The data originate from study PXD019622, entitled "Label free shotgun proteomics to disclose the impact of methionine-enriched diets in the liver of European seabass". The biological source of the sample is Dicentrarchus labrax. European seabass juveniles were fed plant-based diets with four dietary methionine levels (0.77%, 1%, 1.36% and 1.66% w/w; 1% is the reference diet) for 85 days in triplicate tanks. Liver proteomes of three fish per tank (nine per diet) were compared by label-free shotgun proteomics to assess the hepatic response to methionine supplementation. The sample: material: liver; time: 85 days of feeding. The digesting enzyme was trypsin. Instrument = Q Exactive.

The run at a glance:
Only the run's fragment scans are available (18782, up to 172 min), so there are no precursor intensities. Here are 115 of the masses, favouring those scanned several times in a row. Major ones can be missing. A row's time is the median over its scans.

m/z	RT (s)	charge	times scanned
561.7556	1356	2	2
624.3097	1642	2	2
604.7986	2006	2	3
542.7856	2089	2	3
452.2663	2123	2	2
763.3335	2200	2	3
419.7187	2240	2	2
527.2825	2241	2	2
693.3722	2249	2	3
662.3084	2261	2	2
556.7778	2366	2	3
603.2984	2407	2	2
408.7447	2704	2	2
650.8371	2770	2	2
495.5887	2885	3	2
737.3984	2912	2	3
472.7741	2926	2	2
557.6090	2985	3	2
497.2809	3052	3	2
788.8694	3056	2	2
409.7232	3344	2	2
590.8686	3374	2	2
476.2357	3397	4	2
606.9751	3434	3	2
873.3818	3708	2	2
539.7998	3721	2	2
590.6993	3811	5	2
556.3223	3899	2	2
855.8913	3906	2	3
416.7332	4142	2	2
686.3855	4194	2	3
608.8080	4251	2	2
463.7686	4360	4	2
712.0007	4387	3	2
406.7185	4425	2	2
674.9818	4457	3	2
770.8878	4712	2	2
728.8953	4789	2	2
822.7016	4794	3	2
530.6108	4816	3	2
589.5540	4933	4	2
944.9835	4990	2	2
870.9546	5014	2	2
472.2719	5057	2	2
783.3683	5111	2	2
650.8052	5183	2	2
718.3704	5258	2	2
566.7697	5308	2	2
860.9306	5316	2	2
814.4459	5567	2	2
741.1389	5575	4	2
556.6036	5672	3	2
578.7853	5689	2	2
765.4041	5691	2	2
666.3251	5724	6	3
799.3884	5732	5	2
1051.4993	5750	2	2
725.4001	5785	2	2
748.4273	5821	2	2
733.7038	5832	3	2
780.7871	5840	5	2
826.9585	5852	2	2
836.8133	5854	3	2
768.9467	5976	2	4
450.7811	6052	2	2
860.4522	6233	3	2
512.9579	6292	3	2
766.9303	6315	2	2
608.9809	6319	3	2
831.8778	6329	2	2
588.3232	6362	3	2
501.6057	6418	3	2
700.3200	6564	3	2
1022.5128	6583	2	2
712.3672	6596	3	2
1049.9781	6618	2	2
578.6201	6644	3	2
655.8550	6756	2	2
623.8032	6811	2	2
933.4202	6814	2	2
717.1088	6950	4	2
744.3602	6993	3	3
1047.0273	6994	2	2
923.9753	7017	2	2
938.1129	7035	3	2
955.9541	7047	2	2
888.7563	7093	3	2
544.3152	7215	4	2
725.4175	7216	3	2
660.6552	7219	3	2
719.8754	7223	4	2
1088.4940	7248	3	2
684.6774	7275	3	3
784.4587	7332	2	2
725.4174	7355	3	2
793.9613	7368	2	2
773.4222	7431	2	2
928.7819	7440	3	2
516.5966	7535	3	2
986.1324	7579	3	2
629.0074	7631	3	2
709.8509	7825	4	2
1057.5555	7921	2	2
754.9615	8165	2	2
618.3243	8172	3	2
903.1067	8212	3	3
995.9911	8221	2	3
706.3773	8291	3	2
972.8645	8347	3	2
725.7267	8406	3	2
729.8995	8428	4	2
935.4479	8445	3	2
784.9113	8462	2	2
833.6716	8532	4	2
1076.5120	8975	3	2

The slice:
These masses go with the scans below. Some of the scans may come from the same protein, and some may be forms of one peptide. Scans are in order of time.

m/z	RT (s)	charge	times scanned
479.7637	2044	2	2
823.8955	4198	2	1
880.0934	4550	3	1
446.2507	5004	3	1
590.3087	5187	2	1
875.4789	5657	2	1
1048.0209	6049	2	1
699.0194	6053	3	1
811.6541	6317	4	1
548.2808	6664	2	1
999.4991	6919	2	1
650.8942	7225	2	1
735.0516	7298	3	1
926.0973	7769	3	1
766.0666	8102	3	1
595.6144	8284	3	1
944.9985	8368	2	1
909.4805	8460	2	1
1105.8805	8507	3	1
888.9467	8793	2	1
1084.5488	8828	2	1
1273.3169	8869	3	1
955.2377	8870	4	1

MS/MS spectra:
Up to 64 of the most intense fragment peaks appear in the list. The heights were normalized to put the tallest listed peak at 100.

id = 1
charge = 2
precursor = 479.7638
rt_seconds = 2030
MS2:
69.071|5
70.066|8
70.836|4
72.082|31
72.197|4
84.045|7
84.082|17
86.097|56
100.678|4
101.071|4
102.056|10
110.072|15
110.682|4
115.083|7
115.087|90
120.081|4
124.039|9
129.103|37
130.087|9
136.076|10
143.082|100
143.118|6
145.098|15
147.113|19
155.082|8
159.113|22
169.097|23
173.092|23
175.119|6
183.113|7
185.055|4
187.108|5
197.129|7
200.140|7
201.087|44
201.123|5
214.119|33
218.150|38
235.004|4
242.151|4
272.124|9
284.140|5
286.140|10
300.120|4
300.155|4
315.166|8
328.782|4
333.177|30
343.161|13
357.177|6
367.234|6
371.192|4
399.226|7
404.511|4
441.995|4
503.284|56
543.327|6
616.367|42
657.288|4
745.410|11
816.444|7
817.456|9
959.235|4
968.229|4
Proposed peptides:
- AAAVDEIAAK [strong]
Annotation: 72.08 = V immonium | 84.05 = E-H2O immonium | 84.08 = K-NH3 immonium | 86.10 = L/I immonium | 102.06 = E immonium | 115.09 = a2 | 129.10 = y1-H2O | 130.09 = y1-NH3 | 143.08 = b2 | 147.11 = y1 | 200.14 = y2-H2O | 201.12 = y2-NH3 | 214.12 = b3 | 218.15 = y2 | 242.15 = int. AAV | 286.14 = int. AVD | 357.18 = int. AAVD | 745.41 = y7 | 816.44 = y8

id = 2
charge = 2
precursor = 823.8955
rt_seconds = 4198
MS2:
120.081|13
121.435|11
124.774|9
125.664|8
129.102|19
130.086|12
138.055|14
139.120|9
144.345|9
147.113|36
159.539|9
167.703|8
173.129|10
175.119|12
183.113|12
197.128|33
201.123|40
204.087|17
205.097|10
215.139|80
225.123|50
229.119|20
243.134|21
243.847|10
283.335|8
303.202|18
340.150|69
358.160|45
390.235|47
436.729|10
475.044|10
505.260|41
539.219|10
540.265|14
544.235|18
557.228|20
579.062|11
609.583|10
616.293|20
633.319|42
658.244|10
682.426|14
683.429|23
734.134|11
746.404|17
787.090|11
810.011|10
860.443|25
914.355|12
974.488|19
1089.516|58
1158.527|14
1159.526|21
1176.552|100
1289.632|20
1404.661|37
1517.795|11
Proposed peptides:
- ELDLSDNNLQDSGVK [very strong]
Annotation: 129.10 = y1-H2O | 130.09 = y1-NH3 | 147.11 = y1 | 173.13 = int. LS-CO | 183.11 = int. LS-H2O | 201.12 = int. LS | 215.14 = a2 | 225.12 = b2-H2O | 229.12 = int. LD | 243.13 = b2 | 303.20 = y3 | 340.15 = b3-H2O | 358.16 = b3 | 390.24 = y4 | 505.26 = y5 | 540.27 = b5-H2O | 616.29 = y6-NH3 | 633.32 = y6 | 746.40 = y7 | 860.44 = y8 | 974.49 = y9 | 1089.52 = y10 | 1158.53 = y11-H2O | 1159.53 = y11-NH3 | 1176.55 = y11 | 1289.63 = y12 | 1404.66 = y13

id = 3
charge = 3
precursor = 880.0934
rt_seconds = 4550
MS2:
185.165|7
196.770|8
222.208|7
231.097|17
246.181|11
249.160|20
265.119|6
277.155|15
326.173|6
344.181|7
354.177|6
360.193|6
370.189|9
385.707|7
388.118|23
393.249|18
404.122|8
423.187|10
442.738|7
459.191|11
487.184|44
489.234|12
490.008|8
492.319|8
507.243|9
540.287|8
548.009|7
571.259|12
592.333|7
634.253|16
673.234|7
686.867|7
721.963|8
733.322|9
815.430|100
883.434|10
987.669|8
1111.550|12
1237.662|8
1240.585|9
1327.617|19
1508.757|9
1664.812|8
Proposed peptides:
- IYTELYITEGQSEEVNTQHEVR [strong]
Annotation: 249.16 = a2 | 277.16 = b2 | 344.18 = int. TEL | 360.19 = b3-H2O | 489.23 = b4-H2O | 507.24 = b4 | 540.29 = y4 | 883.43 = y7 | 1111.55 = y9 | 1240.59 = y10 | 1327.62 = y11

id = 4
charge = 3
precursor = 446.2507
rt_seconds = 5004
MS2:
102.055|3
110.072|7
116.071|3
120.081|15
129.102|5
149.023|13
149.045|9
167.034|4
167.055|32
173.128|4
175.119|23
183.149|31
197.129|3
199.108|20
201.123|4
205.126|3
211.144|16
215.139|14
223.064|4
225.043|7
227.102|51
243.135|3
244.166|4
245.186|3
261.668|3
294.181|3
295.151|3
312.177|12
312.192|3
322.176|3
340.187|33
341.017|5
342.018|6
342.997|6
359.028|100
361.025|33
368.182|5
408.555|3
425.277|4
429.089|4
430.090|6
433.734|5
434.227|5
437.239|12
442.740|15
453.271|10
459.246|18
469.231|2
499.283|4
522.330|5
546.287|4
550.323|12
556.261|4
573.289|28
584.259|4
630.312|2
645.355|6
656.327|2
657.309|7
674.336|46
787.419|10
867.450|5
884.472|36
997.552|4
Proposed peptides:
- LPELPITNFHR [very strong]
Annotation: 102.06 = E immonium | 110.07 = H immonium | 120.08 = F immonium | 175.12 = y1 | 183.15 = a2 | 197.13 = int. IT-H2O | 199.11 = int. PE-CO | 211.14 = b2 | 215.14 = int. IT | 227.10 = int. PE | 243.14 = int. EL | 295.15 = y2-NH3 | 312.18 = y2 | 312.19 = a3 | 322.18 = b3-H2O | 340.19 = b3 | 408.56 = y10 3+ | 425.28 = a4 | 433.73 = y7-H2O 2+ | 434.23 = y7-NH3 2+ | 437.24 = int. PELP | 442.74 = y7 2+ | 453.27 = b4 | 459.25 = y3 | 499.28 = y8 2+ | 522.33 = a5 | 550.32 = b5 | 556.26 = y4-NH3 | 573.29 = y4 | 656.33 = y5-H2O | 657.31 = y5-NH3 | 674.34 = y5 | 787.42 = y6 | 867.45 = y7-NH3 | 884.47 = y7 | 997.55 = y8

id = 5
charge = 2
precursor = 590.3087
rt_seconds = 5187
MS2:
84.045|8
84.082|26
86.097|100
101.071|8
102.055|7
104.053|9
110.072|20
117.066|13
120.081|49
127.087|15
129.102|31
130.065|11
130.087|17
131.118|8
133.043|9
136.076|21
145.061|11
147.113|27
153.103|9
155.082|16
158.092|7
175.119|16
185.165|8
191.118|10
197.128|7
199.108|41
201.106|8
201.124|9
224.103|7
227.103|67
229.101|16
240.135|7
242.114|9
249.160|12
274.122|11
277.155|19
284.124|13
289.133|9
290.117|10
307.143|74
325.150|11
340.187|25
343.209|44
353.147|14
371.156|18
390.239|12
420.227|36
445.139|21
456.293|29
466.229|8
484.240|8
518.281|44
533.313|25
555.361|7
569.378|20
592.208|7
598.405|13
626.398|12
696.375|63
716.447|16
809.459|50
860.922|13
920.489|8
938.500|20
Proposed peptides:
- SGPELYLLC(+57.02)K [very strong]
Annotation: 84.05 = E-H2O immonium | 84.08 = K-NH3 immonium | 86.10 = L/I immonium | 102.06 = E immonium | 117.07 = a2 | 127.09 = int. GP-CO | 129.10 = y1-H2O | 130.09 = y1-NH3 | 133.04 = C(cam) immonium | 136.08 = Y immonium | 145.06 = b2 | 147.11 = y1 | 155.08 = int. GP | 199.11 = int. PE-CO | 224.10 = b3-H2O | 227.10 = int. PE | 242.11 = b3 | 249.16 = int. LY-CO | 274.12 = int. LC(+57.02) | 277.16 = int. LY | 284.12 = int. GPE | 289.13 = y2-H2O | 290.12 = y2-NH3 | 307.14 = y2 | 340.19 = int. PEL | 353.15 = b4-H2O | 371.16 = b4 | 390.24 = int. LYL | 420.23 = y3 | 466.23 = b5-H2O | 484.24 = b5 | 518.28 = y8 2+ | 533.31 = y4 | 696.38 = y5 | 809.46 = y6 | 920.49 = y7-H2O | 938.50 = y7

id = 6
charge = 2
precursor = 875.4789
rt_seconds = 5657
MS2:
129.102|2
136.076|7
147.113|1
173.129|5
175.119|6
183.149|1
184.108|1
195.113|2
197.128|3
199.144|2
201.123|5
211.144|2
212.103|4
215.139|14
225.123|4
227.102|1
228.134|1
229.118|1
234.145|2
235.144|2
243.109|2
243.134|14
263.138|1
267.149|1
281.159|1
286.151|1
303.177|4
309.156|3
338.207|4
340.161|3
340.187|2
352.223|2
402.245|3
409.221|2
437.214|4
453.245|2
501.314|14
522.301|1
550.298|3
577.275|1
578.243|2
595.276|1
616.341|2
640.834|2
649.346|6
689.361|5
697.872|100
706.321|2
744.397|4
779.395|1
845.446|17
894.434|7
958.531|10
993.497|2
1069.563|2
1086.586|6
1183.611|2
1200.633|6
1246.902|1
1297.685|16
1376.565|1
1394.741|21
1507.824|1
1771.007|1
Proposed peptides:
- ELLPPNQLTQDVVQR [very strong]
Annotation: 175.12 = y1 | 183.15 = int. LP-CO | 184.11 = int. PN-CO | 195.11 = int. PP | 199.14 = int. VV | 211.14 = int. LP | 212.10 = int. PN | 215.14 = a2 | 225.12 = b2-H2O | 228.13 = int. VQ | 243.11 = int. NQ | 243.13 = b2 | 286.15 = y2-NH3 | 303.18 = y2 | 309.16 = int. PPN | 338.21 = b3-H2O | 340.16 = int. PNQ | 402.25 = y3 | 437.21 = int. PPNQ | 453.25 = int. PNQL | 501.31 = y4 | 550.30 = int. PPNQL | 616.34 = y5 | 640.83 = y11-NH3 2+ | 649.35 = y11 2+ | 689.36 = y12-NH3 2+ | 697.87 = y12 2+ | 744.40 = y6 | 845.45 = y7 | 958.53 = y8 | 1069.56 = y9-NH3 | 1086.59 = y9 | 1183.61 = y10-NH3 | 1200.63 = y10 | 1297.69 = y11 | 1394.74 = y12 | 1507.82 = y13

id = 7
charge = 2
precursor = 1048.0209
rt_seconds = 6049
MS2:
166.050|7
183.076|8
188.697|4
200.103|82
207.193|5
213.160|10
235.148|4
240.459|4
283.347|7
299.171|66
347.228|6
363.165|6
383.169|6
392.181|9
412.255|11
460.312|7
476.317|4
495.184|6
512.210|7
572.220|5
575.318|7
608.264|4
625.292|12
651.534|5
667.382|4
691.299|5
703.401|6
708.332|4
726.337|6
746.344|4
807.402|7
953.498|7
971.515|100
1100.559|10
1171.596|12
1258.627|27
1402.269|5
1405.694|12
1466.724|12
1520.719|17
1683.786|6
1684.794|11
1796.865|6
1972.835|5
Proposed peptides:
- AQVLYDFSAEPGNNELTVK [very strong]
Annotation: 183.08 = b2-NH3 | 200.10 = b2 | 213.16 = int. VL | 299.17 = b3 | 347.23 = y3 | 383.17 = int. PGNN | 392.18 = int. LYD | 412.26 = b4 | 460.31 = y4 | 512.21 = int. PGNNE | 575.32 = b5 | 625.29 = int. PGNNEL | 703.40 = y6 | 953.50 = y9-H2O | 971.52 = y9 | 1100.56 = y10 | 1171.60 = y11 | 1258.63 = y12 | 1405.69 = y13 | 1520.72 = y14 | 1683.79 = y15 | 1684.79 = y15 isotope | 1796.87 = y16

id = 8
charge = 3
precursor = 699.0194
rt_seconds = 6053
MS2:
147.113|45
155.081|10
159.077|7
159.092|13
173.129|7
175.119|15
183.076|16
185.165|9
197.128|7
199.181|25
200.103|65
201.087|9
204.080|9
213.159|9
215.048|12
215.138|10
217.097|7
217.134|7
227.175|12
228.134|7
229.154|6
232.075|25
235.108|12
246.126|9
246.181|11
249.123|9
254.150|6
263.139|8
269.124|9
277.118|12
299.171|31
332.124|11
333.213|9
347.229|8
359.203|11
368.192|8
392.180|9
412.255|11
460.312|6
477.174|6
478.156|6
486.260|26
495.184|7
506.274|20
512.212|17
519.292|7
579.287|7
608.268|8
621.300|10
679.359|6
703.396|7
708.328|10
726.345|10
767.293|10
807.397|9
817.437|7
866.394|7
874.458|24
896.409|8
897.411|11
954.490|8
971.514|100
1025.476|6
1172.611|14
The same neutral mass as scan 7, at another charge and at about the same time. Shared peaks include that scan's b2, b3, b4, y3, y4, y6 and y9.
Proposed peptides:
- AQVLYDFSAEPGNNELTVK [very strong]
Annotation: 147.11 = y1 | 155.08 = int. PG | 159.08 = int. SA | 183.08 = b2-NH3 | 185.17 = int. VL-CO | 197.13 = int. LT-H2O | 200.10 = b2 | 201.09 = int. AE | 213.16 = int. VL | 215.14 = int. LT | 217.10 = int. FS-H2O | 228.13 = int. QV | 229.15 = y2-NH3 | 235.11 = int. FS | 246.18 = y2 | 269.12 = int. PGN | 299.17 = b3 | 347.23 = y3 | 392.18 = int. LYD | 412.26 = b4 | 460.31 = y4 | 486.26 = y9 2+ | 512.21 = int. PGNNE | 621.30 = y12-NH3 2+ | 703.40 = y6 | 817.44 = y7 | 874.46 = y8 | 954.49 = y9-NH3 | 971.51 = y9

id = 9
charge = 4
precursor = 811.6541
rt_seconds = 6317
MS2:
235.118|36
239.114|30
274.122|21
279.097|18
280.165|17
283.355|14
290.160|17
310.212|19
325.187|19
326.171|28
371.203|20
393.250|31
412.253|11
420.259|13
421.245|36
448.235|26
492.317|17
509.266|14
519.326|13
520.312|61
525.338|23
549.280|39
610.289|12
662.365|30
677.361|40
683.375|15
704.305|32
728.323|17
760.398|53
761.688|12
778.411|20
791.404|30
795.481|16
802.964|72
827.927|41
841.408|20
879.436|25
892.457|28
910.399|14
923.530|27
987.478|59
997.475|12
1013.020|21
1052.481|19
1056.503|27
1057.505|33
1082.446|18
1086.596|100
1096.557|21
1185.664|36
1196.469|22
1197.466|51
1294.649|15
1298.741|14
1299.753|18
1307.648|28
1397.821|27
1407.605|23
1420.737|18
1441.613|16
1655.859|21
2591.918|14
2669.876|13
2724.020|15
Proposed peptides:
- HTLPDLTYDYGALEPHINAEIMQLHHSK [strong]
Annotation: 239.11 = b2 | 326.17 = int. LPD | 371.20 = y3 | 610.29 = b10 2+ | 677.36 = b6 | 760.40 = b7-H2O | 778.41 = b7 | 827.93 = y14 2+ | 892.46 = y15 2+ | 1013.02 = y18 2+ | 1056.50 = b9 | 1057.51 = b9 isotope | 1307.65 = y11 | 1420.74 = y12
Likely also present: QPVLVYIPPQAELR, 2+, precursor 811.97. Ions: 325.19 = b3 | 923.53 = y8 | 1086.60 = y9 | 1185.66 = y10 | 1298.74 = y11 | 1397.82 = y12

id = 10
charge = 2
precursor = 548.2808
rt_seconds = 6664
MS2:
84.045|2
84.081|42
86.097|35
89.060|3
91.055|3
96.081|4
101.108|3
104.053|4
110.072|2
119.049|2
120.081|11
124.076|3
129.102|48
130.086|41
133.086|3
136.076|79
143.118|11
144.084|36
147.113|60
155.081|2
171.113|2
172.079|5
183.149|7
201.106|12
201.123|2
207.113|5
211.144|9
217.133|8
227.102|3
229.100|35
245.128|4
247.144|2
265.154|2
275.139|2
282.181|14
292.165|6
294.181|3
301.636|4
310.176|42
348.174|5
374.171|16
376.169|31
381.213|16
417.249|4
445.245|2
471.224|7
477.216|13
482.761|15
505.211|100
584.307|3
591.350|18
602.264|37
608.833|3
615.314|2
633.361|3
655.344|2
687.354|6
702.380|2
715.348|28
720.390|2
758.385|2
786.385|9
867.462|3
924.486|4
Proposed peptides: unidentified

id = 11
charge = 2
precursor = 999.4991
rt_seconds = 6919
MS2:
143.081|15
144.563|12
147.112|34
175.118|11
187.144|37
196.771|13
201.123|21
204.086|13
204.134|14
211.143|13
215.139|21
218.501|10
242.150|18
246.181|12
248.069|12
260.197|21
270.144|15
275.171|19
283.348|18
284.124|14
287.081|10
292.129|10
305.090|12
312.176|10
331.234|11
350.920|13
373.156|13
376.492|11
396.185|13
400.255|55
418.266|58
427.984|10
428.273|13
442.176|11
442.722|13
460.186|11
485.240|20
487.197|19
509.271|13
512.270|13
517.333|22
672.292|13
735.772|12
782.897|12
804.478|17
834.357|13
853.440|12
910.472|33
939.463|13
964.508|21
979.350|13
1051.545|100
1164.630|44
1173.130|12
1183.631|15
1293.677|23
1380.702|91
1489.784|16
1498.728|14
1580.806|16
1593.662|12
Proposed peptides:
- LSGC(+57.02)SLSEISC(+57.02)SSLVSALK [very strong]
Annotation: 147.11 = y1 | 201.12 = b2 | 248.07 = int. C(+57.02)S | 260.20 = y2 | 287.08 = int. SGC(+57.02)-H2O | 305.09 = int. SGC(+57.02) | 331.23 = y3 | 400.26 = y4-H2O | 418.27 = y4 | 487.20 = b5-H2O | 517.33 = y5 | 804.48 = y8 | 834.36 = b8 | 964.51 = y9 | 1051.55 = y10 | 1164.63 = y11 | 1293.68 = y12 | 1380.70 = y13 | 1580.81 = y15

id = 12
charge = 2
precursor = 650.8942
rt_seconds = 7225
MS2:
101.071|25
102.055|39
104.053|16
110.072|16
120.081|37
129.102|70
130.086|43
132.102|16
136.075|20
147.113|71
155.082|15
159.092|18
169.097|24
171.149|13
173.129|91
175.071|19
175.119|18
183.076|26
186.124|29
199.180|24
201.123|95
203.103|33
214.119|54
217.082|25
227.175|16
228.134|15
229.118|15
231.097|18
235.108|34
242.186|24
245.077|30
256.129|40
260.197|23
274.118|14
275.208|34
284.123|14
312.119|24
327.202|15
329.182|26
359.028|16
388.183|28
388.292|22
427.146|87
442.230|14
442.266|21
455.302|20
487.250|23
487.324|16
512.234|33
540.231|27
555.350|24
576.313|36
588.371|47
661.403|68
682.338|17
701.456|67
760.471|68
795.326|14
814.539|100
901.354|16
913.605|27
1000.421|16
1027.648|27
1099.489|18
Proposed peptides:
- SSVNVLLTNLIK [very strong]
Annotation: 129.10 = y1-H2O | 130.09 = y1-NH3 | 147.11 = y1 | 175.07 = b2 | 242.19 = y2-H2O | 256.13 = b3-H2O | 260.20 = y2 | 327.20 = int. NVL | 329.18 = int. LTN | 388.18 = b4 | 442.27 = int. LLTN | 487.25 = b5 | 487.32 = y4 | 555.35 = y10-NH3 2+ | 588.37 = y5 | 701.46 = y6 | 814.54 = y7 | 913.61 = y8 | 1027.65 = y9

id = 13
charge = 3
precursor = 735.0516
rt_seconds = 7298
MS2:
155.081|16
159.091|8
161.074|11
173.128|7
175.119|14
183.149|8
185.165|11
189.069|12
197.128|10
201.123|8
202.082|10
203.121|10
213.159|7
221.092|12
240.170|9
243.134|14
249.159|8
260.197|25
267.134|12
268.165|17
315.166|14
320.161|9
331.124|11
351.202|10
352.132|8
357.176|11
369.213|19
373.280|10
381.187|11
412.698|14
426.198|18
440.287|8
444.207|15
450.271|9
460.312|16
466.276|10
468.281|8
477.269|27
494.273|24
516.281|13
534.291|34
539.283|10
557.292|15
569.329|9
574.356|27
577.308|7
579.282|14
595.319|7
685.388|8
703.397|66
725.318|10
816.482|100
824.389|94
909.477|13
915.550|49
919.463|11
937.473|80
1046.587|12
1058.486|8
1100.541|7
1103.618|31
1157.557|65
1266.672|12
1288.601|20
Proposed peptides:
- VGSHITGGDIYGMVLENSLIK [very strong]
Annotation: 161.07 = int. GM-CO | 173.13 = int. SL-CO | 185.17 = int. VL-CO | 189.07 = int. GM | 201.12 = int. SL | 202.08 = int. NS | 213.16 = int. VL | 221.09 = int. YG | 243.13 = int. LE | 260.20 = y2 | 315.17 = int. NSL | 331.12 = int. ENS | 352.13 = int. YGM | 357.18 = int. LEN | 373.28 = y3 | 381.19 = b4 | 412.70 = b9 2+ | 444.21 = int. LENS | 460.31 = y4 | 466.28 = a5 | 494.27 = b5 | 574.36 = y5 | 577.31 = b6-H2O | 579.28 = b12 2+ | 595.32 = b6 | 685.39 = y6-H2O | 703.40 = y6 | 816.48 = y7 | 824.39 = b9 | 909.48 = a10 | 915.55 = y8 | 919.46 = b10-H2O | 937.47 = b10 | 1046.59 = y9 | 1100.54 = b11 | 1103.62 = y10 | 1157.56 = b12 | 1266.67 = y11 | 1288.60 = b13

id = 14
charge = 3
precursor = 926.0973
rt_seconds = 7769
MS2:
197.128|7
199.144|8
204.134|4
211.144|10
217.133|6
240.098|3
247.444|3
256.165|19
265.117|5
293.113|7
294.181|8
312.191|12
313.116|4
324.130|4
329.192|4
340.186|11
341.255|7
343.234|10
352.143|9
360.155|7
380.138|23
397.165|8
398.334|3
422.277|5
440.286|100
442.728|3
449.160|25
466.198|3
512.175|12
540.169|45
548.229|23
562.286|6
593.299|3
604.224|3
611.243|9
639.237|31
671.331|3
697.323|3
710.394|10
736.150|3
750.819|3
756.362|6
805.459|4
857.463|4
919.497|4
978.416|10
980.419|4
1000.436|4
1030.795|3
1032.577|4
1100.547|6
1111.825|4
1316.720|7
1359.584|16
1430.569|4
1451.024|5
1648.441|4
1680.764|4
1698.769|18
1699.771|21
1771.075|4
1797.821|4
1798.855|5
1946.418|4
Proposed peptides:
- C(+39.99)VHC(+57.02)VPLEPFDEDYLNHLDPPVK [weak]
Annotation: 294.18 = int. PPV | 340.19 = int. PLE | 343.23 = y3 | 352.14 = a3 | 360.16 = int. PFD | 380.14 = b3 | 397.17 = int. VHC(+57.02) | 422.28 = y4-H2O | 440.29 = y4 | 512.18 = a4 | 540.17 = b4 | 604.22 = int. PFDED | 611.24 = a5 | 639.24 = b5 | 805.46 = y7 | 919.50 = y8 | 978.42 = b8 | 1032.58 = y9 | 1798.86 = y15

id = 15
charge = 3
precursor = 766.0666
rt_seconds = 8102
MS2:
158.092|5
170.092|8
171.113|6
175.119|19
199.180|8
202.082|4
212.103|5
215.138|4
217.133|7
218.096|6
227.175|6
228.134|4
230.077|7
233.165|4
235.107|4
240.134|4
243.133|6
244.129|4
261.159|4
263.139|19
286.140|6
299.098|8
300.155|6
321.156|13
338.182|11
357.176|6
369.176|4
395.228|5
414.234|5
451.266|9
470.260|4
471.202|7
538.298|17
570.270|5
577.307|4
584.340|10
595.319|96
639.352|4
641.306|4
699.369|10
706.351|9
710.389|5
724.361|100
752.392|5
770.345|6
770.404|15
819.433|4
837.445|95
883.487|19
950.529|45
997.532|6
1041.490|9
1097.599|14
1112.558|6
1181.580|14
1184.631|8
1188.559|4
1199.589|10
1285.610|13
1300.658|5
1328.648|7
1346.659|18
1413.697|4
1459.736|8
Proposed peptides:
- KDGIGLDAINDSFLLEGSIYR [very strong]
Annotation: 158.09 = y1-NH3 | 171.11 = int. GI | 175.12 = y1 | 199.18 = int. LL-CO | 202.08 = int. ND-CO | 215.14 = int. LE-CO | 227.18 = int. LL | 228.13 = int. IN | 230.08 = int. ND | 233.17 = int. FL-CO | 235.11 = int. SF | 243.13 = int. LE | 244.13 = b2 | 261.16 = int. FL | 286.14 = int. DGI | 300.16 = int. LDA | 321.16 = y2-NH3 | 338.18 = y2 | 357.18 = int. GLDA | 414.23 = b4 | 451.27 = y3 | 538.30 = y4 | 577.31 = y5-H2O | 584.34 = b6 | 595.32 = y5 | 699.37 = b7 | 706.35 = y6-H2O | 724.36 = y6 | 752.39 = b8-H2O | 770.40 = b8 | 819.43 = y7-H2O | 837.45 = y7 | 883.49 = b9 | 950.53 = y8 | 997.53 = b10 | 1097.60 = y9 | 1112.56 = b11 | 1181.58 = b12-H2O | 1184.63 = y10 | 1199.59 = b12 | 1328.65 = b13-H2O | 1346.66 = b13 | 1413.70 = y12 | 1459.74 = b14

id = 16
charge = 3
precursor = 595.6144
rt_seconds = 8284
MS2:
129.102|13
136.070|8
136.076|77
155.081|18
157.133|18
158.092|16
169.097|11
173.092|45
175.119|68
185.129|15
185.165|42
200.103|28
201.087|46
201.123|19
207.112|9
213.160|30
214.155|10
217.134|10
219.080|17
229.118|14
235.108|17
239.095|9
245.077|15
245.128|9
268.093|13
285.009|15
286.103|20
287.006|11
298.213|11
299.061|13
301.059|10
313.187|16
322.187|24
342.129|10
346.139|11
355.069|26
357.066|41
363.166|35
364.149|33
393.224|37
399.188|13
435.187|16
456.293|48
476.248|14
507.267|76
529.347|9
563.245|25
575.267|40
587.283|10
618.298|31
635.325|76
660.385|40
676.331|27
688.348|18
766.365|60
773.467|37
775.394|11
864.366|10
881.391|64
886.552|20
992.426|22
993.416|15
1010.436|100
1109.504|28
Proposed peptides:
- AEYAQLVEDMQNAFR [very strong]
Annotation: 136.08 = Y immonium | 158.09 = y1-NH3 | 173.09 = a2 | 175.12 = y1 | 185.17 = int. LV-CO | 200.10 = int. AQ | 201.09 = b2 | 201.12 = int. VE-CO | 207.11 = int. YA-CO | 213.16 = int. LV | 229.12 = int. VE | 235.11 = int. YA | 245.08 = int. ED | 313.19 = int. AQL | 322.19 = y2 | 346.14 = b3-H2O | 363.17 = int. YAQ | 364.15 = b3 | 393.22 = y3 | 435.19 = b4 | 476.25 = int. YAQL | 507.27 = y4 | 563.25 = b5 | 618.30 = y5-NH3 | 635.33 = y5 | 676.33 = b6 | 766.37 = y6 | 775.39 = b7 | 864.37 = y7-NH3 | 881.39 = y7 | 992.43 = y8-H2O | 993.42 = y8-NH3 | 1010.44 = y8 | 1109.50 = y9

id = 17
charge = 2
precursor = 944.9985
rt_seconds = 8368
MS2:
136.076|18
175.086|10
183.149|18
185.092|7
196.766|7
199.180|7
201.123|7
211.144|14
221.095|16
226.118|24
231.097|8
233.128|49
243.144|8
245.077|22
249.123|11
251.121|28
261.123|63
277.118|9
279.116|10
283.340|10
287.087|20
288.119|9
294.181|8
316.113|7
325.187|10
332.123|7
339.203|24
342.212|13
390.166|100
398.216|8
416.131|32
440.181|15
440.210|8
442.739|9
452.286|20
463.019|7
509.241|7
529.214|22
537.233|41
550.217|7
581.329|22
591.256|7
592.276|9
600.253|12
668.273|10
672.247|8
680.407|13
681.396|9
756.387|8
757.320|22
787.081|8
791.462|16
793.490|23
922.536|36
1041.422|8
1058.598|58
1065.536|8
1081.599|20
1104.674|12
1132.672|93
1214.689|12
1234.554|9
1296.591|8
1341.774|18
Proposed peptides:
- KNVPQLLEPIPYEFMA [strong]
Annotation: 136.08 = Y immonium | 221.10 = y2 | 226.12 = b2-NH3 | 243.14 = b2 | 325.19 = b3-NH3 | 339.20 = int. PQL | 342.21 = b3 | 390.17 = int. PYE | 440.18 = int. YEF | 452.29 = int. PQLL | 537.23 = int. PYEF | 581.33 = int. PQLLE | 668.27 = int. PYEFM | 680.41 = b6 | 757.32 = y6 | 793.49 = b7 | 922.54 = b8 | 1104.67 = a10 | 1132.67 = b10

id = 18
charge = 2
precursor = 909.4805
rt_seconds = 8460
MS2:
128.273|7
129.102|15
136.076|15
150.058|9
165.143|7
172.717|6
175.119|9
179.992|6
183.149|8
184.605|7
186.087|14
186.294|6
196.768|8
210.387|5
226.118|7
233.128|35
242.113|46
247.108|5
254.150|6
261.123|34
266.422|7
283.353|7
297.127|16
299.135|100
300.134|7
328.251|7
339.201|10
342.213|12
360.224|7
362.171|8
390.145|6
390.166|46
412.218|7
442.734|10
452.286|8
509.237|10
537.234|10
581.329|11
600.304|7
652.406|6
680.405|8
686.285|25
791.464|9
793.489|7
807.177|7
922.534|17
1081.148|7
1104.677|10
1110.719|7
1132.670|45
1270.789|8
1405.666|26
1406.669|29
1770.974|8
Relative to scan 17, the neutral mass is about 71.04 Da lighter. Recurring here: that scan's b3, b6, b7, b8 and b10. Moved by the same mass: scan 17's y2 to 150.06 (y1 here), y6 to 686.29 (y5 here).
Proposed peptides:
- KNVPQLLEPIPYEFM [very strong]
Annotation: 136.08 = Y immonium | 150.06 = y1 | 226.12 = b2-NH3 | 297.13 = y2 | 339.20 = int. PQL | 342.21 = b3 | 390.17 = int. PYE | 452.29 = int. PQLL | 537.23 = int. PYEF | 581.33 = int. PQLLE | 600.30 = int. PIPYE | 680.41 = b6 | 686.29 = y5 | 793.49 = b7 | 922.53 = b8 | 1104.68 = a10 | 1132.67 = b10

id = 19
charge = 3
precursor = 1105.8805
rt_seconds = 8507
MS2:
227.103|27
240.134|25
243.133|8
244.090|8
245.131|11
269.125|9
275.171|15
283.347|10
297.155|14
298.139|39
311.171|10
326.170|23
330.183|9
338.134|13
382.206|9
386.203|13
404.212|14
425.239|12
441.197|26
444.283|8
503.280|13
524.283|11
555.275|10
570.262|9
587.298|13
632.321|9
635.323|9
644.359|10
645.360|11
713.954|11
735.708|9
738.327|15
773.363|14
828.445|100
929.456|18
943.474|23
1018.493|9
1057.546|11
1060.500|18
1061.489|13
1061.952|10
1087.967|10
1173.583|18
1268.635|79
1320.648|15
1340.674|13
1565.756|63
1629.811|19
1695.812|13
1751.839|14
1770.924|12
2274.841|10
Proposed peptides:
- AEKDETVGVMIFSTIEPEAPDLDPVEVEQK [strong]
Annotation: 227.10 = int. EP | 243.13 = int. IE | 245.13 = int. MI | 275.17 = y2 | 298.14 = int. PEA | 311.17 = b3-H2O | 326.17 = int. PDL | 386.20 = y3-H2O | 404.21 = y3 | 425.24 = int. LDPV | 441.20 = int. PDLD | 503.28 = y4 | 587.30 = b11 2+ | 632.32 = y5 | 773.36 = b7 | 828.45 = y7 | 929.46 = b9 | 943.47 = y8 | 1060.50 = b10 | 1173.58 = b11 | 1268.64 = y11 | 1320.65 = b12 | 1565.76 = y14

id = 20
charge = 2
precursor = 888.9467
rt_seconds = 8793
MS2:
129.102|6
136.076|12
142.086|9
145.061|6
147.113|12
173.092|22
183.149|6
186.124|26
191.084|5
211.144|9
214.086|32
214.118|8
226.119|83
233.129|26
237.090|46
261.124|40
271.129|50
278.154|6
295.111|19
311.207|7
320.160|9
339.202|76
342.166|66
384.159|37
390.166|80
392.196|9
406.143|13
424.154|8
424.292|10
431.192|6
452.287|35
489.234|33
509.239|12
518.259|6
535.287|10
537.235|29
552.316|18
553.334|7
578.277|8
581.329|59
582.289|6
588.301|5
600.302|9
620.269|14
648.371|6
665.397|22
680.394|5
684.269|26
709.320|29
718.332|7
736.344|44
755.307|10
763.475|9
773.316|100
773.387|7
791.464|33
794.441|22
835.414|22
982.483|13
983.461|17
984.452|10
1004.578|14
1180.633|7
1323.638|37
Proposed peptides:
- NVPQLLEPIPYEFM(+15.99)A [very strong]
Annotation: 136.08 = Y immonium | 173.09 = y2-CH4SO | 186.12 = a2 | 214.12 = b2 | 237.09 = y2 | 320.16 = y3-CH4SO | 339.20 = int. PQL | 384.16 = y3 | 390.17 = int. PYE | 406.14 = int. EFM(+15.99)-H2O | 424.15 = int. EFM(+15.99) | 452.29 = int. PQLL | 535.29 = b5-NH3 | 537.24 = int. PYEF | 552.32 = b5 | 581.33 = int. PQLLE | 600.30 = int. PIPYE | 648.37 = b6-NH3 | 665.40 = b6 | 684.27 = int. PYEFM(+15.99) | 709.32 = y6-CH4SO | 755.31 = y6-H2O | 773.32 = y6 | 794.44 = b7 | 983.46 = y8 | 1004.58 = b9

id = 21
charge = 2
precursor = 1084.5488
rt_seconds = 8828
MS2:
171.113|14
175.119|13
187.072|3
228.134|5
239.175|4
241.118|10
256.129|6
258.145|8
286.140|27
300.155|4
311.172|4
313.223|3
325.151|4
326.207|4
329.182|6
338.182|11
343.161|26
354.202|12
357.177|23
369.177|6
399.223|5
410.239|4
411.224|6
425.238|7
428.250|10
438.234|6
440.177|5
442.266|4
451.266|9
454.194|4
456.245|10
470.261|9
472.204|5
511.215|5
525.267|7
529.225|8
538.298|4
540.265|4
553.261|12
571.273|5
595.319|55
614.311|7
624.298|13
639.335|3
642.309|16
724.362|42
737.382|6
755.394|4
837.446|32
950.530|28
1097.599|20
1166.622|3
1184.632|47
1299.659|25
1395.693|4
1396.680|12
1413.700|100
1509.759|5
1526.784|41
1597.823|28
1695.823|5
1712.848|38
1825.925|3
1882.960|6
Against scan 15, the neutral mass is about 128.09 Da lighter. Shared peaks include that scan's y4, y5, y6, y7, y8, y9, y10 and y12. Shifted by that mass: scan 15's b4 to 286.14 (b3 here), b6 to 456.25 (b5 here), b7 to 571.27 (b6 here), b8 to 642.31 (b7 here), b9 to 755.39 (b8 here).
Proposed peptides:
- DGIGLDAINDSFLLEGSIYR [very strong]
Annotation: 171.11 = int. GI | 175.12 = y1 | 187.07 = int. DA | 228.13 = int. IN | 258.15 = a3 | 286.14 = b3 | 300.16 = int. LDA | 325.15 = b4-H2O | 338.18 = y2 | 343.16 = b4 | 357.18 = int. GLDA | 399.22 = int. IGLD | 428.25 = a5 | 438.23 = b5-H2O | 451.27 = y3 | 456.25 = b5 | 538.30 = y4 | 553.26 = b6-H2O | 571.27 = b6 | 595.32 = y5 | 614.31 = a7 | 624.30 = b7-H2O | 642.31 = b7 | 724.36 = y6 | 737.38 = b8-H2O | 755.39 = b8 | 837.45 = y7 | 950.53 = y8 | 1097.60 = y9 | 1166.62 = y10-H2O | 1184.63 = y10 | 1299.66 = y11 | 1395.69 = y12-H2O | 1396.68 = y12-NH3 | 1413.70 = y12 | 1509.76 = y13-NH3 | 1526.78 = y13 | 1597.82 = y14 | 1695.82 = y15-NH3 | 1712.85 = y15 | 1825.93 = y16 | 1882.96 = y17

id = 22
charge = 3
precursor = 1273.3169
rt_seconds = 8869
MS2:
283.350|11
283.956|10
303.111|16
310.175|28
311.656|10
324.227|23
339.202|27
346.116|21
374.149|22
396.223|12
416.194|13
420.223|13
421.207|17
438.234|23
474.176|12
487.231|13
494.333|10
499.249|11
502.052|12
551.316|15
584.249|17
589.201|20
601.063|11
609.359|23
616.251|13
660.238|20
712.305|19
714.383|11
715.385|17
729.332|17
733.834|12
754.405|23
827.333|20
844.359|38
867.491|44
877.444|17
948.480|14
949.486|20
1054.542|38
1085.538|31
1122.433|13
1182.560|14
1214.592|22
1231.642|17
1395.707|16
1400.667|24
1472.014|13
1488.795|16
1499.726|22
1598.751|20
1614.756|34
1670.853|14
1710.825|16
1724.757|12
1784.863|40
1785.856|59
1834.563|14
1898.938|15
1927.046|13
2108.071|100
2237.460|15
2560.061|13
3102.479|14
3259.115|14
Proposed peptides:
- IAAC(+57.02)ANQDPLQGSTGLIPLLGIDVWEHAYYLQYK [very strong]
Annotation: 303.11 = int. AAC(+57.02) | 310.18 = y2 | 324.23 = int. LIP | 339.20 = int. PLQ | 346.12 = int. C(+57.02)AN | 374.15 = int. AAC(+57.02)A | 396.22 = int. PLQG | 416.19 = b4 | 420.22 = y3-H2O | 421.21 = y3-NH3 | 438.23 = y3 | 474.18 = int. C(+57.02)ANQ | 487.23 = b5 | 494.33 = int. PLLGI | 551.32 = y4 | 584.25 = b6-NH3 | 609.36 = int. PLLGID | 712.31 = b7-NH3 | 714.38 = y5 | 729.33 = b7 | 827.33 = b8-NH3 | 844.36 = b8 | 877.44 = y6 | 948.48 = y7 | 949.49 = y15 2+ | 1054.54 = y17 2+ | 1085.54 = y8 | 1182.56 = b11 | 1214.59 = y9 | 1400.67 = y10 | 1499.73 = y11 | 1614.76 = y12 | 1710.83 = b17 | 1784.86 = y14 | 1785.86 = y14 isotope | 2108.07 = y17

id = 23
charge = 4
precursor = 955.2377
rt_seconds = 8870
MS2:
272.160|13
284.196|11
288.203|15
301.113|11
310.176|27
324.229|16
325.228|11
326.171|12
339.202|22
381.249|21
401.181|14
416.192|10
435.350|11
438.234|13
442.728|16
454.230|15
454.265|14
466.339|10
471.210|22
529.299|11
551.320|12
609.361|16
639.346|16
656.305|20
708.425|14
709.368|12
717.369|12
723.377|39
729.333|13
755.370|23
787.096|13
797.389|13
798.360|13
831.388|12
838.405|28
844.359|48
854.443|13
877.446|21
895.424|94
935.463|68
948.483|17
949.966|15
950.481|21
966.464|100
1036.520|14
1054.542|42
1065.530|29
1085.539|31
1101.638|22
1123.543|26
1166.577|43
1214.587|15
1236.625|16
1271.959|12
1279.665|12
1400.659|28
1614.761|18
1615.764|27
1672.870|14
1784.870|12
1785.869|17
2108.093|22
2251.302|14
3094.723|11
Same neutral mass as scan 22, in a different charge state and at about the same time. Recurring here: that scan's y7, y8, y9, y10, y12, y14, y17 and y17 2+.
Proposed peptides:
- IAAC(+57.02)ANQDPLQGSTGLIPLLGIDVWEHAYYLQYK [strong]
Annotation: 272.16 = int. TGL | 284.20 = int. GLI | 310.18 = y2 | 324.23 = int. LIP | 326.17 = int. DPL | 339.20 = int. PLQ | 381.25 = int. GLIP | 401.18 = int. DVW | 416.19 = b4 | 438.23 = y3 | 454.23 = int. QDPL | 551.32 = y4 | 609.36 = int. PLLGID | 729.33 = b7 | 844.36 = b8 | 877.45 = y6 | 948.48 = y7 | 1054.54 = y17 2+ | 1085.54 = y8 | 1214.59 = y9 | 1400.66 = y10 | 1614.76 = y12 | 1615.76 = y12 isotope | 1784.87 = y14 | 1785.87 = y14 isotope | 2108.09 = y17

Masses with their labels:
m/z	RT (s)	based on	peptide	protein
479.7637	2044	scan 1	AAAVDEIAAK	nploc4
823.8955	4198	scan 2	ELDLSDNNLQDSGVK	NACHT, LRR and PYD domains-containing protein 12 (A0A8C4HEG7)
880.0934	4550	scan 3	IYTELYITEGQSEEVNTQHEVR	NACHT, LRR and PYD domains-containing protein 12 (A0A8C4HEG7)
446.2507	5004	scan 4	LPELPITNFHR	Calponin-homology (CH) domain-containing protein (A0A8C4I1L6)
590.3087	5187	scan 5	SGPELYLLC(+57.02)K	snx9b
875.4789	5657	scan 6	ELLPPNQLTQDVVQR	fdps
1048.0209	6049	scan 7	AQVLYDFSAEPGNNELTVK	snx9b
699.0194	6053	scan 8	AQVLYDFSAEPGNNELTVK	snx9b
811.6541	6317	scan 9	HTLPDLTYDYGALEPHINAEIMQLHHSK	sod2
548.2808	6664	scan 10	unassigned	-
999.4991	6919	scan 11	LSGC(+57.02)SLSEISC(+57.02)SSLVSALK	NACHT, LRR and PYD domains-containing protein 12 (A0A8C4HEG7)
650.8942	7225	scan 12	SSVNVLLTNLIK	NACHT, LRR and PYD domains-containing protein 12 (A0A8C4HEG7)
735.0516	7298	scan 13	VGSHITGGDIYGMVLENSLIK	ATP6V1A
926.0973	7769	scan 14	C(+39.99)VHC(+57.02)VPLEPFDEDYLNHLDPPVK (only a guess)	nploc4, if the peptide is right
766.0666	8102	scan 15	KDGIGLDAINDSFLLEGSIYR	fdps
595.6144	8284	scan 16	AEYAQLVEDMQNAFR	ATP6V1A
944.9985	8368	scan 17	KNVPQLLEPIPYEFMA	rpl21
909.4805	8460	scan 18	KNVPQLLEPIPYEFM	rpl21
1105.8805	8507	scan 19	AEKDETVGVMIFSTIEPEAPDLDPVEVEQK	snx9b
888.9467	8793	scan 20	NVPQLLEPIPYEFM(+15.99)A	rpl21
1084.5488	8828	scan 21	DGIGLDAINDSFLLEGSIYR	fdps
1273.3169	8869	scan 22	IAAC(+57.02)ANQDPLQGSTGLIPLLGIDVWEHAYYLQYK	sod2
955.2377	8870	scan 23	IAAC(+57.02)ANQDPLQGSTGLIPLLGIDVWEHAYYLQYK	sod2

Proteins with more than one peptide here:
- Scans 2, 3, 11 and 12: 4 peptides of NACHT, LRR and PYD domains-containing protein 12 (A0A8C4HEG7). These scans cover residues 197-218, 357-368, 874-892 and 959-973 of its 1400 residues.
- Scans 5, 7, 8 and 19: 3 peptides of Sorting nexin (snx9b, A0A8C4GTW9). These scans cover residues 5-23, 248-257 and 403-432 of its 629 residues.
- Scans 6, 15 and 21: 3 peptides of Farnesyl pyrophosphate synthase (fdps, A0A8C4EZ64). These scans cover residues 75-89 and 126-146 of its 358 residues.
- Scans 9, 22 and 23: 2 peptides of Superoxide dismutase (sod2, A0A8C4HIM3). These scans cover residues 31-58 and 166-199 of its 227 residues.
- Scans 13 and 16: 2 peptides of H(+)-transporting two-sector ATPase (ATP6V1A, E6ZIT2). These scans cover residues 143-163 and 599-613 of its 617 residues.
- Scans 17, 18 and 20: 3 peptides of Large ribosomal subunit protein eL21 (rpl21, A0A8C4DNT6). These scans cover residues 145-160 of its 160 residues.